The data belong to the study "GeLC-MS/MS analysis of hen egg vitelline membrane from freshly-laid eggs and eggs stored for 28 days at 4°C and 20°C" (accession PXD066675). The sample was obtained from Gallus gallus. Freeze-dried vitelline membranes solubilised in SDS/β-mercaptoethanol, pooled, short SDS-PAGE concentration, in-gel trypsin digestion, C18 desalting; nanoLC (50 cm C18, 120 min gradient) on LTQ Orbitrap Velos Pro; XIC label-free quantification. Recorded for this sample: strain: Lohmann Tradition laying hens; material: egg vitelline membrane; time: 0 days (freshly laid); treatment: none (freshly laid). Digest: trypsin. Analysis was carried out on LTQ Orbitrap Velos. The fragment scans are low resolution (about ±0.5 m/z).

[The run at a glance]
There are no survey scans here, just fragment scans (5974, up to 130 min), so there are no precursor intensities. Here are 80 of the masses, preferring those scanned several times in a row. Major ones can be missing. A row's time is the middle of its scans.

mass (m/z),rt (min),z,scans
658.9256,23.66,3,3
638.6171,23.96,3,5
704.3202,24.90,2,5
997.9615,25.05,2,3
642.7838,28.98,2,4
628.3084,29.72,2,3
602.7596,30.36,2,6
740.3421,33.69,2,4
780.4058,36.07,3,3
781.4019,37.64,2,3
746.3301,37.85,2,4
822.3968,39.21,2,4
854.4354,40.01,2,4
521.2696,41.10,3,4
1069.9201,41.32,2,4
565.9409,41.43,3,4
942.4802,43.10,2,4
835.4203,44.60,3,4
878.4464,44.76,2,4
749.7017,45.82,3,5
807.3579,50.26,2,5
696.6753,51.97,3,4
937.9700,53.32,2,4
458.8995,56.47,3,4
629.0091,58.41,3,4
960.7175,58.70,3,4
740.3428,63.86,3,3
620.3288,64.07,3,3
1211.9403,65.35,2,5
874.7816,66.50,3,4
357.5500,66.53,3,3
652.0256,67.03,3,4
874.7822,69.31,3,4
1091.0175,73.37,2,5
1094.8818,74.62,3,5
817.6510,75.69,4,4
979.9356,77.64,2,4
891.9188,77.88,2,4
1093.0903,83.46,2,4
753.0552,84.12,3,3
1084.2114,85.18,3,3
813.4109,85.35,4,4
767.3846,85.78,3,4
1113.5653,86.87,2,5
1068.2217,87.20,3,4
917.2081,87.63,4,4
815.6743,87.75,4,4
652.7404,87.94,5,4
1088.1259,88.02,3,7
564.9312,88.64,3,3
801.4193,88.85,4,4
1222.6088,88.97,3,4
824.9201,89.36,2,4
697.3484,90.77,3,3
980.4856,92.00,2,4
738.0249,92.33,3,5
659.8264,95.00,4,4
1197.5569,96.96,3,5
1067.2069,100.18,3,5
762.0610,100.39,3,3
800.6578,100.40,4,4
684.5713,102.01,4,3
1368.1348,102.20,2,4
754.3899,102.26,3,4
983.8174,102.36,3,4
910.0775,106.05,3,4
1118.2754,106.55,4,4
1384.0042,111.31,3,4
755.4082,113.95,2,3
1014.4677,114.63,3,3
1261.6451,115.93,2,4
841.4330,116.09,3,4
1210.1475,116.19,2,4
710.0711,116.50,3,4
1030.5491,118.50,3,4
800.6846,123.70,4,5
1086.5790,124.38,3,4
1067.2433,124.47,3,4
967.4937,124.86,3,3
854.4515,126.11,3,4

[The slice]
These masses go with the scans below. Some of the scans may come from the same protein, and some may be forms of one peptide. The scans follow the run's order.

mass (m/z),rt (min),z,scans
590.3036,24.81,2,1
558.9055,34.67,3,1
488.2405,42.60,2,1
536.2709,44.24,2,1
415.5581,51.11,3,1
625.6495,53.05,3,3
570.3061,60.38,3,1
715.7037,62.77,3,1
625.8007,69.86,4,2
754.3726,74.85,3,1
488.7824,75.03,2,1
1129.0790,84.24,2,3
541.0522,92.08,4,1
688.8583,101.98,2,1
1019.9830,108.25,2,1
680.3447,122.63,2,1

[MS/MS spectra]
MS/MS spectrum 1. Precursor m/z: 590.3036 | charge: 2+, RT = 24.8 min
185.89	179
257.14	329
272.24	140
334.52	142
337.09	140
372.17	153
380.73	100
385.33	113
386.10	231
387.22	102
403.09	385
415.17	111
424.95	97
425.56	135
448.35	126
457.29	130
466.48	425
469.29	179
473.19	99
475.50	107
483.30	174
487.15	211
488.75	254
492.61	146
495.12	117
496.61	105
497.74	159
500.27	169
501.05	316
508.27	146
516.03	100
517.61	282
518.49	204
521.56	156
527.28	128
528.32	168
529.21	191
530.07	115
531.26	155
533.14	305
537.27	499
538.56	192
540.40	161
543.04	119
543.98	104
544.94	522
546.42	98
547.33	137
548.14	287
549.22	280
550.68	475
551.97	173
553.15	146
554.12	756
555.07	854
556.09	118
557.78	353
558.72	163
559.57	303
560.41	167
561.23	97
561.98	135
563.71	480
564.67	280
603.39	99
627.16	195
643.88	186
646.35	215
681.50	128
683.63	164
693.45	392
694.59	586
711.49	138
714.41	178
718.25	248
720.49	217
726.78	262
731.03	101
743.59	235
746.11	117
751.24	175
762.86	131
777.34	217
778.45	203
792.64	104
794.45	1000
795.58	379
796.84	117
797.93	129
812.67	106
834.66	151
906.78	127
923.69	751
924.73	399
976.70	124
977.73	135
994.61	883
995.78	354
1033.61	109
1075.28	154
Assigned peaks: 466.48 is y4, 693.45 is y6 +VQ, 794.45 is y7 +T, 923.69 is y8 +E, 994.61 is y9 +A, 257.14 is b3 +NAA, 386.10 is b4 +E, 487.15 is b5 +T, 714.41 is b7 +VQ, 1033.61 is b10 +YGV, 448.35 is y4-18, 469.29 is b5-18, 795.58 is y7+i, 924.73 is y8+i, 995.78 is y9+i
Peptide: NAAETVQYGVK, probability 99%
From: Semaphorin-3C (SEMA3C, O42236)

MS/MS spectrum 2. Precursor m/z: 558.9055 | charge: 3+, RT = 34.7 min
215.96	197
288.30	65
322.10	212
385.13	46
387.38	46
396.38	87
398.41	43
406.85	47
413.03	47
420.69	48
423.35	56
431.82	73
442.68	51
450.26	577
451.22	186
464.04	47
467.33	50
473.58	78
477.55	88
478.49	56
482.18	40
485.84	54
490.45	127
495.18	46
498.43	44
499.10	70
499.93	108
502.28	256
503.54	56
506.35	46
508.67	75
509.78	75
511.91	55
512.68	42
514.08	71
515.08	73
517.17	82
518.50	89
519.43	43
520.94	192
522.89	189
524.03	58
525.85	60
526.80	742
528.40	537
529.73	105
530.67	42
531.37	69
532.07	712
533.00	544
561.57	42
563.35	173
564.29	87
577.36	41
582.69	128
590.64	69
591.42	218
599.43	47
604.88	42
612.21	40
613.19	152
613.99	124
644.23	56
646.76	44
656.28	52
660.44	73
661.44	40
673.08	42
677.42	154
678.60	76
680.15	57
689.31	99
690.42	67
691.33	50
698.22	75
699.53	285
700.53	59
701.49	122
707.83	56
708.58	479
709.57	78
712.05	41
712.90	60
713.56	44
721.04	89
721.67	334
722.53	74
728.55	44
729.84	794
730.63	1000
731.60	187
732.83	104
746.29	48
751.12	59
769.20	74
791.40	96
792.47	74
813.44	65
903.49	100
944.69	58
Assigned peaks: 322.10 is y2 +FR, 450.26 is y3 +Q, 563.35 is y4 +I, 677.42 is y5 +N, 791.40 is y6 +N, 396.38 is y6^2, 730.63 is y14^2, 215.96 is b2 +SQ, 502.28 is b6, 499.93 is b11^2, 613.19 is b13^2 or a7, 451.22 is y3+i, 678.60 is y5+i
Peptide: SQGGGDDTAANNIQFR + an aluminium ion in place of three protons (+23.958 Da) (site open), probability 90%
From: Vitelline membrane outer layer protein 1 (VMO1, P41366)

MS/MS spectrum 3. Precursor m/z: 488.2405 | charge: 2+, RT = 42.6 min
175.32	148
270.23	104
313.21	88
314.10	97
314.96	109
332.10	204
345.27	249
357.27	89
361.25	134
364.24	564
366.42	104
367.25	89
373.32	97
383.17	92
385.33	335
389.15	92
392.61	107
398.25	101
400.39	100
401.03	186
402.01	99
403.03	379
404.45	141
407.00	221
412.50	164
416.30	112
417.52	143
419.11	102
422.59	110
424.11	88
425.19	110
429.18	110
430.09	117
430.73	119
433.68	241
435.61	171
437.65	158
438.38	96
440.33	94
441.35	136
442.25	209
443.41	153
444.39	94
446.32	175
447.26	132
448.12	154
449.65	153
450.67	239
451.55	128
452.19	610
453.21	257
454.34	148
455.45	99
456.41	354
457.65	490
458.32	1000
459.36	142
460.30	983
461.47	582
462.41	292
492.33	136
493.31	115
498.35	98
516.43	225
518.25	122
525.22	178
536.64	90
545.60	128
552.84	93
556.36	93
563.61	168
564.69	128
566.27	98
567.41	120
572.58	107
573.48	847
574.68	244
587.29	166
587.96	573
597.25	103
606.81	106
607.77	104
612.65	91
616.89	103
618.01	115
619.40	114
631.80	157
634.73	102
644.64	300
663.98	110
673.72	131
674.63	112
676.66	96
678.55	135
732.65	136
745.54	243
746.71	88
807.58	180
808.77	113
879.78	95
Assigned peaks: 175.32 is y1 +R, 345.27 is y3 +GI, 460.30 is y4 +N(+0.98), 573.48 is y5 +L, 644.64 is y6 +A, 745.54 is y7 +T, 332.10 is b3 +DDT, 403.03 is b4 +A, 516.43 is b5 +L, 314.10 is b3-18, 574.68 is y5+i, 746.71 is y7+i
Peptide: DDTALN(+0.98)GIR, probability 98%
From: Vitelline membrane outer layer protein 1 (VMO1, P41366)

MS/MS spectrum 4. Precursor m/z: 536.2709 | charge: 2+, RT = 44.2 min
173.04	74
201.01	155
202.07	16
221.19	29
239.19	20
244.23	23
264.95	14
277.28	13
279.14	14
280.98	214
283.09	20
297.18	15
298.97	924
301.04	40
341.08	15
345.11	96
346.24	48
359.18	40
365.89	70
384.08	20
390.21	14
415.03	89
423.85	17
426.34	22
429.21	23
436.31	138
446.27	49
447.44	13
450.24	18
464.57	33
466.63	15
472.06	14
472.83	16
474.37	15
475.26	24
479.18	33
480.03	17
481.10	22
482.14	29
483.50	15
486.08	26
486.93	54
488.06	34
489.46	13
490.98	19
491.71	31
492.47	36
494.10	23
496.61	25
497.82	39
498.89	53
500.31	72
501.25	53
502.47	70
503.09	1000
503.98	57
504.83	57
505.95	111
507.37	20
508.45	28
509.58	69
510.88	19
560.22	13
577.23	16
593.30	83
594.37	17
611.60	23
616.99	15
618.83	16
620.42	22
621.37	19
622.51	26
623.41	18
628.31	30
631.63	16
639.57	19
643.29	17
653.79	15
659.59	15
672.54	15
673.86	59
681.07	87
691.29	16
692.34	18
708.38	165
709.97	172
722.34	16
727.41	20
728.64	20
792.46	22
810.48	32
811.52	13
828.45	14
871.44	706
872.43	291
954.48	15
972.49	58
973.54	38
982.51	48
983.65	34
Assigned peaks: 244.23 is y2 +PK, 345.11 is y3 +T, 446.27 is y4 +T, 593.30 is y5 +F, 708.38 is y6 +D, 871.44 is y7 +Y, 436.31 is y7^2, 972.49 is y8 +T, 201.01 is b2 +VT, 479.18 is b4 +YD, 429.21 is y4-17, 173.04 is a2, 447.44 is y4+i, 594.37 is y5+i, 872.43 is y7+i, 973.54 is y8+i
Peptide: VTYDFTTPK, probability 99%
From: Apolipoprotein B (APOB, A0A8V0XV56)

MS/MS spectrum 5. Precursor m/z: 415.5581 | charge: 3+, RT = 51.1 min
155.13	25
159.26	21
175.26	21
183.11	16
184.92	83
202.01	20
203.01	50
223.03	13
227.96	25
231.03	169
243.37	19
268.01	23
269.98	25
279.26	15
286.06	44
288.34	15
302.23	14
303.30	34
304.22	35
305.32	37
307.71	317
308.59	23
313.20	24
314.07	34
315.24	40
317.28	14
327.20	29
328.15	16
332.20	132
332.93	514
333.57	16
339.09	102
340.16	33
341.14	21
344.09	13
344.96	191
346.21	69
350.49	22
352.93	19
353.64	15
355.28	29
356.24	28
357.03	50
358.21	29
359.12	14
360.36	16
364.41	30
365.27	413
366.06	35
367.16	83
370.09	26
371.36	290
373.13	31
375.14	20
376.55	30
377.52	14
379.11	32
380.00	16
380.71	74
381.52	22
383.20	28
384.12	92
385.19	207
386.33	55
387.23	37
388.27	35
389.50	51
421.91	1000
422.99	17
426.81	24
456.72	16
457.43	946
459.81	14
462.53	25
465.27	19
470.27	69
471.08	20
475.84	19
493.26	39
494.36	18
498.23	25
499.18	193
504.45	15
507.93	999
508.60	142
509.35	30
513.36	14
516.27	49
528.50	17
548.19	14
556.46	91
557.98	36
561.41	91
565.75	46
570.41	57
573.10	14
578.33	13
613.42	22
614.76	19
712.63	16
Against scan 3, this peptide measures about 269.19 Da heavier. Recurring here: scan 3's b3, b5 and y1.
Assigned peaks: 175.26 is y1 +R, 307.71 is y5^2, 365.27 is y6^2 +N(+0.98), 421.91 is y7^2 +L, 457.43 is y8^2 +A, 507.93 is y9^2 +T, 339.09 is y9^3, 231.03 is b2 +DD, 332.20 is b3 +T, 516.27 is b5 +AL, 344.96 is b7^2 +N(+0.98)G, 556.46 is y10-18^2, 385.19 is b4-18, 386.33 is b4-18+i
Peptide: DDTALN(+0.98)GIRLR, probability 99%
From: Vitelline membrane outer layer protein 1 (VMO1, P41366)

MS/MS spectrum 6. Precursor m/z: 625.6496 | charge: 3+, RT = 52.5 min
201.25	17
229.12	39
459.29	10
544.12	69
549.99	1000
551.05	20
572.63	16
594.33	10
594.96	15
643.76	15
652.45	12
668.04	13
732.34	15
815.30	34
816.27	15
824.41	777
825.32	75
Assigned peaks: 824.41 is y15^2, 549.99 is y15^3, 229.12 is b2 +VE, 815.30 is y15-18^2
Peptide: VEPSQFGRDDTALNGIR, probability 90%
From: Vitelline membrane outer layer protein 1 (VMO1, P41366)

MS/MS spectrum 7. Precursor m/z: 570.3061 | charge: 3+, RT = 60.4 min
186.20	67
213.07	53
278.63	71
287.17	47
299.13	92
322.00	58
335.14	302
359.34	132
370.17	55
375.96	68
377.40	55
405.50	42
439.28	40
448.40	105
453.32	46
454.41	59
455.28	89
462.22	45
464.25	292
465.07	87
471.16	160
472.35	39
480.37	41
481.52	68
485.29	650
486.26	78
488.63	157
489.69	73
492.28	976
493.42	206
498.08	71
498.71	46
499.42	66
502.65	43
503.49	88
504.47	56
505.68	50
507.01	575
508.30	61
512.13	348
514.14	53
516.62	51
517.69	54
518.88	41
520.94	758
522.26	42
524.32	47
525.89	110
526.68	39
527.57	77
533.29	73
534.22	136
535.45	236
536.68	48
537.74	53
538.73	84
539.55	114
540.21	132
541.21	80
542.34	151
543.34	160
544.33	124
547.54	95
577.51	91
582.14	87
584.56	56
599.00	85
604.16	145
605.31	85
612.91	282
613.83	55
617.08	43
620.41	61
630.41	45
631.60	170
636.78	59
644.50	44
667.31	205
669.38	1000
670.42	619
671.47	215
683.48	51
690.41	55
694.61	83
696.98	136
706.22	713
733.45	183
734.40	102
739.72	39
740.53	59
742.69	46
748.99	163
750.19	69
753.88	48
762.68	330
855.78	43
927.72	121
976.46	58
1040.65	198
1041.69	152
Assigned peaks: 485.29 is y3 +YM(+15.99)R, 669.38 is y5 +IA, 335.14 is y5^2, 706.22 is y12^2, 762.68 is y13^2 +I, 186.20 is b2 +AN, 299.13 is b3 +I, 370.17 is b4 +A, 927.72 is b9, 464.25 is b9^2, 1040.65 is b10 +I, 520.94 is b10^2, 577.51 is b11^2 +I, 612.91 is b12^2 +A, 694.61 is b13^2 +Y, 453.32 is b5-18, 455.28 is b9-18^2, 542.34 is a6, 471.16 is b5 or y12^3, 486.26 is y3+i, 1041.69 is b10+i
Peptide: ANIATVKNDIIAYM(+15.99)R, probability 99%
From: Glutathione peroxidase (GPX3, A0A8V0YPR6)

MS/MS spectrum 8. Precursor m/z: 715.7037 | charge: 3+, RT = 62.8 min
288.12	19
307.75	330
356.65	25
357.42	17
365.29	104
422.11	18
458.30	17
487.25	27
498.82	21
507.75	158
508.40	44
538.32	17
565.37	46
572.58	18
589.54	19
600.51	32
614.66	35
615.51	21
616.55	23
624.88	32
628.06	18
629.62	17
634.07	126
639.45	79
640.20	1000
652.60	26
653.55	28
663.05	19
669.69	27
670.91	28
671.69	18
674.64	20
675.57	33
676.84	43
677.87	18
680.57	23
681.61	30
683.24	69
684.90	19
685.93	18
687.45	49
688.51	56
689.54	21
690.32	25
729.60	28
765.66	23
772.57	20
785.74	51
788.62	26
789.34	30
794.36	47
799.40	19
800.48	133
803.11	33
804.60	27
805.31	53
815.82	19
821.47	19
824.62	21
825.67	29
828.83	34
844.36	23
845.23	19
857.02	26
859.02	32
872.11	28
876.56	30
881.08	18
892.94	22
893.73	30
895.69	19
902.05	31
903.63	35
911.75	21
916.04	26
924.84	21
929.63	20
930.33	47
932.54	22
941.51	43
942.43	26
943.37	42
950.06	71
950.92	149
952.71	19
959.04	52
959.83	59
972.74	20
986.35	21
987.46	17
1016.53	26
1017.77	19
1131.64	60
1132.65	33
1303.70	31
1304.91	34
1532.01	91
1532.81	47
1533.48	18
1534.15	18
Compared with scan 5, the neutral mass is about 900.44 Da heavier. The peaks in common include that scan's y5^2, y6^2 and y9^2. Moved by the same mass: scan 5's b2 to 1131.64 (b10 here).
Assigned peaks: 307.75 is y5^2, 365.29 is y6^2 +N(+0.98), 507.75 is y9^2 +TAL, 803.11 is y14^2, 688.51 is b6, 1016.53 is b9 +GRD, 1131.64 is b10 +D, 1303.70 is b12 +TA, 652.60 is b12^2, 1532.01 is b14 +LN(+0.98), 986.35 is b18^2, 824.62 is y7-18, 825.67 is y7-17, 950.92 is y17-17^2, 634.07 is y17-18^3, 689.54 is b6+i, 1132.65 is b10+i, 1532.81 is b14+i
Peptide: VEPSQFGRDDTALN(+0.98)GIRLR, probability 95%
From: Vitelline membrane outer layer protein 1 (VMO1, P41366)

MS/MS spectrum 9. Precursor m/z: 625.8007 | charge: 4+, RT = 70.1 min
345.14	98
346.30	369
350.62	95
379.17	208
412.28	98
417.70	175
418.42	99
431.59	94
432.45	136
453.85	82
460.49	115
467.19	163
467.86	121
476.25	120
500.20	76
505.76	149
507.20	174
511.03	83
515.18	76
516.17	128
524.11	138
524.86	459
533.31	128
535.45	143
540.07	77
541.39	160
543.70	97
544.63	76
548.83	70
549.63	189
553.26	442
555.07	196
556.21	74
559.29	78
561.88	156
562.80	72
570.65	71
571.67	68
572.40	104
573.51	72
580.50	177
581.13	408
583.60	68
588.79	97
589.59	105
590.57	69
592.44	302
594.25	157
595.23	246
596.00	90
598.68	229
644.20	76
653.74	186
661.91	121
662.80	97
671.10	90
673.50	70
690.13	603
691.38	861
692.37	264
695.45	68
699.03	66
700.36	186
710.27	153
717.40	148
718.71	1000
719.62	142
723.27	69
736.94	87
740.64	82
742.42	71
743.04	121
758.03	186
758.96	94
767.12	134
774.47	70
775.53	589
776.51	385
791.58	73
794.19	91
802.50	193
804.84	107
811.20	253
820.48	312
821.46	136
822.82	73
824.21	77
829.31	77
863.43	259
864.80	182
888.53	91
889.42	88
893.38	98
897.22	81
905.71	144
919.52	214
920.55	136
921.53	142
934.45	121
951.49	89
Assigned peaks: 379.17 is y3 +FGR, 507.20 is y4 +Q, 594.25 is y5 +S, 691.38 is y6 +P, 346.30 is y6^2, 820.48 is y7 +E, 919.52 is y8 +V, 581.13 is y10^2 +LK, 690.13 is y12^2 +FA, 718.71 is y13^2 +G, 775.53 is y14^2 +N, 811.20 is y15^2 +A, 717.40 is b6, 951.49 is b8 +YA, 671.10 is b12^2, 905.71 is b16^2, 692.37 is y6+i, 821.46 is y7+i, 920.55 is y8+i
Peptide: QFC(+57.02)HSGYANGFALKVEPSQFGR, probability 99%
From: Vitelline membrane outer layer protein 1 (VMO1, P41366)

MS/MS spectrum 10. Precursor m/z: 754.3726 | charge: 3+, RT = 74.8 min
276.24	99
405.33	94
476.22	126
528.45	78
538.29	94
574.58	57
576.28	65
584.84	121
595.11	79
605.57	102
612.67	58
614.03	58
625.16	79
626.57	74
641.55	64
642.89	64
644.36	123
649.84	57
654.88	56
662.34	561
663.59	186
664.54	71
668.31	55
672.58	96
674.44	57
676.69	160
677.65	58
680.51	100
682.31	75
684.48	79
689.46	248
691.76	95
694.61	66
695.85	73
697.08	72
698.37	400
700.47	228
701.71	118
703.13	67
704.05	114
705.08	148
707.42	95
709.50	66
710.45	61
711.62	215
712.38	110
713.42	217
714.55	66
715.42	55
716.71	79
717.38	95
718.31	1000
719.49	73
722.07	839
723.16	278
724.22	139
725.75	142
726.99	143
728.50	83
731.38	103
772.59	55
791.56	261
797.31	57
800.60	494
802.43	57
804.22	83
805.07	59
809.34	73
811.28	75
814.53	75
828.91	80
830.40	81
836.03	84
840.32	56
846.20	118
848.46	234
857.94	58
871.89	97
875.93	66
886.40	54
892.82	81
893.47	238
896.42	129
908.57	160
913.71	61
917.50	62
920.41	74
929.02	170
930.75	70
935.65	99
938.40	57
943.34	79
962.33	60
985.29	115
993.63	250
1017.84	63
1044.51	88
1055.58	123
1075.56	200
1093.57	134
Assigned peaks: 276.24 is y2 +TR, 405.33 is y3 +E, 476.22 is y4 +A, 662.34 is y6 +GE, 848.46 is y8 +VS, 935.65 is y9 +S, 1093.57 is y11 +GT, 726.99 is y14^2 +VFL, 809.34 is b7, 908.57 is b8 +V, 1055.58 is b9 +F, 584.84 is b10^2 +L, 707.42 is b13^2 +GTS, 800.60 is b15^2 +VS, 828.91 is b16^2 +G, 893.47 is b17^2 +E, 929.02 is b18^2 +A, 993.63 is b19^2 +E, 644.36 is y6-18, 731.38 is y7-18, 830.40 is y8-18, 917.50 is y9-18, 698.37 is b13-18^2
Peptide: IDHTNEVVFLGTSVSGEAETR, probability 99%
From: Apolipoprotein B (APOB, A0A8V0XV56)

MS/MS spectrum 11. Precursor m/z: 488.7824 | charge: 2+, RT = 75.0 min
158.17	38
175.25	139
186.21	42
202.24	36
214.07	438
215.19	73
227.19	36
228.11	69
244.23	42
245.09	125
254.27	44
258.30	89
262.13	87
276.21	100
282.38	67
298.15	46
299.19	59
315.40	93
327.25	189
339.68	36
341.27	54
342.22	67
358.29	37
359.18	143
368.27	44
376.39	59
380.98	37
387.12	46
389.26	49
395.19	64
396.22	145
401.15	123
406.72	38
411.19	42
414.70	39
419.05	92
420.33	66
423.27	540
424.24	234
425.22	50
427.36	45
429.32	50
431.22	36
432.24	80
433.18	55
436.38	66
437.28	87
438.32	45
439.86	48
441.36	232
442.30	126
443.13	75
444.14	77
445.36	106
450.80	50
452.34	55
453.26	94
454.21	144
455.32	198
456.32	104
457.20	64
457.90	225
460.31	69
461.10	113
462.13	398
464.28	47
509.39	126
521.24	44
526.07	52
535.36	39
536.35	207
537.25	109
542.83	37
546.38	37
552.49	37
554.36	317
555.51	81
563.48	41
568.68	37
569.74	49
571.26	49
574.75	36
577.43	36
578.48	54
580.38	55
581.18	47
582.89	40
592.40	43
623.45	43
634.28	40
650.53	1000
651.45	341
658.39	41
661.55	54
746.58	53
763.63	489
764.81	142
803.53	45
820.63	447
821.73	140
Assigned peaks: 175.25 is y1 +R, 276.21 is y2 +T, 423.27 is y3 +F, 536.35 is y4 +I, 650.53 is y5 +N, 763.63 is y6 +I, 820.63 is y7 +G, 214.07 is b2 +(+57.02)-VG, 327.25 is b3 +I, 441.36 is b4 +N, 554.36 is b5 +I, 258.30 is y2-18, 186.21 is a2, 299.19 is a3, 555.51 is b5+i, 651.45 is y5+i, 764.81 is y6+i, 821.73 is y7+i
Peptide: (+57.02)-VGINIFTR, probability 80%
From: Avidin (AVD, P02701), if the peptide is right

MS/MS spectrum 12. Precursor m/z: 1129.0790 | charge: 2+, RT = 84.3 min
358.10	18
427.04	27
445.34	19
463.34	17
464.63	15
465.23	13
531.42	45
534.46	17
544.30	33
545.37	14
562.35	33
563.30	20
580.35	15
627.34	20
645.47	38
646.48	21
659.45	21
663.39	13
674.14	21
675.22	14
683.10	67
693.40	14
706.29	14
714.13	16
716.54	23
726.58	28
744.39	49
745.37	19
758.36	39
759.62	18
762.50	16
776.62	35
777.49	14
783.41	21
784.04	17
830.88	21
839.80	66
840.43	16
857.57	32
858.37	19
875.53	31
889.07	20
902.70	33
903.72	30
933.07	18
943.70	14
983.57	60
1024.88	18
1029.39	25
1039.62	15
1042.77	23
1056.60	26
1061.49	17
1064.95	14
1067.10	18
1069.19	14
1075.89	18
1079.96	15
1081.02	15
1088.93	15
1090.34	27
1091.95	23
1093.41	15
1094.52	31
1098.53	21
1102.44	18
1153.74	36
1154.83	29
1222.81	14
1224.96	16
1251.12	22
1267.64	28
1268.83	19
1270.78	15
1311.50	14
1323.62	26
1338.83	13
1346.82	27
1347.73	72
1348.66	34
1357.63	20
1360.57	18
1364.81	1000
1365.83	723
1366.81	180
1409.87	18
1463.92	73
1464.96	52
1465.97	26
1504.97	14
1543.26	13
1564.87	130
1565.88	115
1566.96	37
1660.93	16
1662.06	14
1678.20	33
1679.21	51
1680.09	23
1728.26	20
Assigned peaks: 531.42 is y4, 659.45 is y5 +K, 716.54 is y6 +G, 902.70 is y7 +W, 1153.74 is y10 +GGH, 1364.81 is y12 +PN, 683.10 is y12^2, 1463.92 is y13 +V, 1564.87 is y14 +T, 839.80 is y15^2 +I, 889.07 is y16^2 +V, 1346.82 is y12-18, 1347.73 is y12-17, 562.35 is b5-18, 776.62 is b7-18, 875.53 is b8-18, 777.49 is b7-18+i, 1154.83 is y10+i, 1348.66 is y12-17+i, 1365.83 is y12+i, 1464.96 is y13+i, 1565.88 is y14+i
Peptide: EYTSVITVPNGGHWGKWGIR, probability 99%
From: Vitelline membrane outer layer protein 1 (VMO1, P41366)

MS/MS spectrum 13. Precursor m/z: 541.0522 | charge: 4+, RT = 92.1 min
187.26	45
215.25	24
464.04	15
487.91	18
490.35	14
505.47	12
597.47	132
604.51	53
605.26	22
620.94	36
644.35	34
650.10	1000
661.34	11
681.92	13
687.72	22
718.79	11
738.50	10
Assigned peaks: 604.51 is y10^2, 597.47 is y15^3, 620.94 is y16^3 +A, 650.10 is y17^3 +S, 687.72 is y18^3 +L, 215.25 is b2 +TL
Peptide: TLSAPQKDIDILKSEISFR, probability 99%
From: Apolipoprotein B (APOB, A0A8V0XV56)

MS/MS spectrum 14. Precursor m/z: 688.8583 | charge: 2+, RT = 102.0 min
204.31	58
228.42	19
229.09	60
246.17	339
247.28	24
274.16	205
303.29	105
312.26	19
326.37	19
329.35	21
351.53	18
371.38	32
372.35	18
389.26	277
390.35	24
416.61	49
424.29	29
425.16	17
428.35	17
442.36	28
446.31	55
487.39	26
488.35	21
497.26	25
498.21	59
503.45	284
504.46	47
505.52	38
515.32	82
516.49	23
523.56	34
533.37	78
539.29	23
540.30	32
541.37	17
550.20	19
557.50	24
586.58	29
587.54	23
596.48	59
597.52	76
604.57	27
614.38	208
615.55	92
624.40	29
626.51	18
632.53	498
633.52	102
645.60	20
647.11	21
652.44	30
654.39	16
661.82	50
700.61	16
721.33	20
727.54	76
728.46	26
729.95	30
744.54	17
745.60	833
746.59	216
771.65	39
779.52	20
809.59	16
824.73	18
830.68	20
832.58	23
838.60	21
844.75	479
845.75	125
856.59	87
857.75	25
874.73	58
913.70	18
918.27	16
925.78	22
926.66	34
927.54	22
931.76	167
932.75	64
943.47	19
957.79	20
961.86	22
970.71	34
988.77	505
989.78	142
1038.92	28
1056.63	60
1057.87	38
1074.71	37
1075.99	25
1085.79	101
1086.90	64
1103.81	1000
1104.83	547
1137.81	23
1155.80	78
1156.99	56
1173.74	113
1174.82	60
Assigned peaks: 204.31 is y2 +GK, 303.29 is y3 +V, 416.61 is y4 +L, 503.45 is y5 +S, 632.53 is y6 +E, 745.60 is y7 +I, 844.75 is y8 +V, 931.76 is y9 +S, 988.77 is y10 +G, 1103.81 is y11 +D, 274.16 is b2 +C(+57.02)L, 389.26 is b3 +D, 446.31 is b4 +G, 533.37 is b5 +S, 874.73 is b8 +VIE, 1074.71 is b10 +SL, 1173.74 is b11 +V, 970.71 is y10-18, 1085.79 is y11-18, 371.38 is b3-18, 515.32 is b5-18, 614.38 is b6-18, 856.59 is b8-18, 1056.63 is b10-18, 1155.80 is b11-18, 246.17 is a2, 390.35 is b3+i, 504.46 is y5+i, 516.49 is b5-18+i, 615.55 is b6-18+i, 633.52 is y6+i, 746.59 is y7+i, 845.75 is y8+i, 857.75 is b8-18+i, 932.75 is y9+i, 989.78 is y10+i, 1086.90 is y11-18+i, 1104.83 is y11+i, 1156.99 is b11-18+i, 1174.82 is b11+i
Peptide: C(+57.02)LDGSVIESLVGK, probability 99%
From: Vitelline membrane outer layer protein 1 (VMO1, P41366)

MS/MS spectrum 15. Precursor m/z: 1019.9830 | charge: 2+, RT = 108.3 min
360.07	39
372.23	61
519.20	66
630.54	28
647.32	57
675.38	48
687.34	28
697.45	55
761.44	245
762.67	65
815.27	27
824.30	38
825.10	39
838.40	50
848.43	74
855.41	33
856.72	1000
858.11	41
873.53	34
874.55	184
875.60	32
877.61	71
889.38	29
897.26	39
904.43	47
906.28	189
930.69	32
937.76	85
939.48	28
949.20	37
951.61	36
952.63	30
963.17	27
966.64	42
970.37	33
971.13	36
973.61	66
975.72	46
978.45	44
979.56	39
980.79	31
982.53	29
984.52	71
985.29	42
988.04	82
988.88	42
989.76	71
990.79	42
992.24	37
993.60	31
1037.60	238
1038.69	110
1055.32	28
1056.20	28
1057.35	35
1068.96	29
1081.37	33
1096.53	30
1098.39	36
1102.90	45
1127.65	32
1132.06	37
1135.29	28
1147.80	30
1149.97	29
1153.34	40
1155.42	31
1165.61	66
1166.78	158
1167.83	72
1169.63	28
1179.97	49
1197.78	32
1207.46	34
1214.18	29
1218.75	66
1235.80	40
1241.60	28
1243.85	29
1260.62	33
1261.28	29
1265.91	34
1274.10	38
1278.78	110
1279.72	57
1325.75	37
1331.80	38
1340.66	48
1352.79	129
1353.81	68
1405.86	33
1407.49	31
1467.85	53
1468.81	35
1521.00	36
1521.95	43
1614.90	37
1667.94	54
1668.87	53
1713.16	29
Assigned peaks: 372.23 is y3 +PQK, 647.32 is y5 +QM(+15.99), 761.44 is y6 +N, 874.55 is y7 +I, 1037.60 is y8 +Y, 1166.78 is y9 +E, 1352.79 is y10 +W, 1467.85 is y11 +D, 1614.90 is y12 +F, 856.72 is y13^2 +P, 906.28 is y14^2 +V, 687.34 is b6, 873.53 is b7 +W, 1165.61 is b9 +EY, 1278.78 is b10 +I, 1667.94 is b13 +NQM(+15.99), 855.41 is b7-18, 984.52 is b8-18, 1260.62 is b10-18, 875.60 is y7+i, 1038.69 is y8+i, 1167.83 is y9+i, 1279.72 is b10+i, 1353.81 is y10+i, 1468.81 is y11+i, 1668.87 is b13+i
Peptide: IDVPFDWEYINQM(+15.99)PQK, probability 99%
From: Apolipoprotein B (APOB, A0A8V0XV56)

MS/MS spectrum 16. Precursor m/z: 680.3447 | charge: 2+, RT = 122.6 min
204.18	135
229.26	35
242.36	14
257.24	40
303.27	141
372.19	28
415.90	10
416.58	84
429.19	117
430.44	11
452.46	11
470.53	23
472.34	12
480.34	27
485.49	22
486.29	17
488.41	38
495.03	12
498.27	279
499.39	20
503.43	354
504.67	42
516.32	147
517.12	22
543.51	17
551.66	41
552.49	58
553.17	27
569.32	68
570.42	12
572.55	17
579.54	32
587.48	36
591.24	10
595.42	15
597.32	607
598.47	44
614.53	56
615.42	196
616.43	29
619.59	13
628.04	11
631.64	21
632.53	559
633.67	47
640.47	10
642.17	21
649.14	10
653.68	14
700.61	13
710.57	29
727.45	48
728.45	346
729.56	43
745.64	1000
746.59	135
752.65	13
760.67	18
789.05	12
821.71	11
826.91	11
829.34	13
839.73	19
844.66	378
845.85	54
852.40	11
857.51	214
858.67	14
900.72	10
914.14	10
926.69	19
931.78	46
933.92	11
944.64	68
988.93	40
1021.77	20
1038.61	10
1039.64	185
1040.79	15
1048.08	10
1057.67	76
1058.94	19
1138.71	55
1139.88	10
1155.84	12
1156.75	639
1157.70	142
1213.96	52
Relative to scan 14, the neutral mass is about 17.03 Da lighter. The peaks in common include scan 14's y2, y3, y4, y5, y6, y7, y8 and y9. Moved by the same mass: that scan's b2 to 257.24, b3 to 372.19, b4 to 429.19, b5 to 516.32, b8 to 857.51.
Assigned peaks: 204.18 is y2 +GK, 303.27 is y3 +V, 416.58 is y4 +L, 503.43 is y5 +S, 632.53 is y6 +E, 745.64 is y7 +I, 844.66 is y8 +V, 931.78 is y9 +S, 552.49 is y11^2 +DG, 257.24 is b2 +C(+39.99)L, 372.19 is b3 +D, 429.19 is b4 +G, 516.32 is b5 +S, 615.42 is b6 +V, 728.45 is b7 +I, 857.51 is b8 +E, 944.64 is b9 +S, 1057.67 is b10 +L, 1156.75 is b11 +V, 485.49 is y5-18, 614.53 is y6-18, 498.27 is b5-18, 597.32 is b6-18, 710.57 is b7-18, 1039.64 is b10-18, 1138.71 is b11-18, 229.26 is a2, 488.41 is a5, 587.48 is a6, 499.39 is b5-18+i, 517.12 is b5+i, 598.47 is b6-18+i, 616.43 is b6+i, 633.67 is y6+i, 729.56 is b7+i, 746.59 is y7+i, 845.85 is y8+i, 858.67 is b8+i, 1040.79 is b10-18+i, 1139.88 is b11-18+i, 1157.70 is b11+i
Peptide: C(+39.99)LDGSVIESLVGK, probability 75%
From: Vitelline membrane outer layer protein 1 (VMO1, P41366), if the peptide is right

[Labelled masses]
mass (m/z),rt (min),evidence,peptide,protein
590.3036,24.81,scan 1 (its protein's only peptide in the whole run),NAAETVQYGVK,SEMA3C (rests on one peptide)
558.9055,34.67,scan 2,SQGGGDDTAANNIQFR with an aluminium ion in place of three protons (+23.958 Da) (unlocalised),VMO1
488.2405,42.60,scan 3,DDTALN(+0.98)GIR,VMO1
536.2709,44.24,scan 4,VTYDFTTPK,APOB
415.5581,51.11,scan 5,DDTALN(+0.98)GIRLR,VMO1
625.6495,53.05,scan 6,VEPSQFGRDDTALNGIR,VMO1
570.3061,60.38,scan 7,ANIATVKNDIIAYM(+15.99)R,GPX3
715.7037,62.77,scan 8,VEPSQFGRDDTALN(+0.98)GIRLR,VMO1
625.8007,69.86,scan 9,QFC(+57.02)HSGYANGFALKVEPSQFGR,VMO1
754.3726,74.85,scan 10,IDHTNEVVFLGTSVSGEAETR,APOB
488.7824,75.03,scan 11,(+57.02)-VGINIFTR (uncertain),"AVD, if the peptide is right"
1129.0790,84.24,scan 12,EYTSVITVPNGGHWGKWGIR,VMO1
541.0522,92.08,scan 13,TLSAPQKDIDILKSEISFR,APOB
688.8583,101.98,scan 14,C(+57.02)LDGSVIESLVGK,VMO1
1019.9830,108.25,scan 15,IDVPFDWEYINQM(+15.99)PQK,APOB
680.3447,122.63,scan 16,C(+39.99)LDGSVIESLVGK (uncertain),"VMO1, if the peptide is right"

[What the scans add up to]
- Scans 2, 3, 5, 6, 8, 9, 12 and 14: 8 peptides of Vitelline membrane outer layer protein 1 (VMO1, P41366). These scans cover residues 24-89 and 114-129 of its 183 residues. Scan 16 may belong here too.
- Scans 4, 10, 13 and 15: 4 peptides of Apolipoprotein B (APOB, A0A8V0XV56). These scans cover residues 2828-2848, 3453-3461, 4024-4042 and 4558-4573 of its 4631 residues.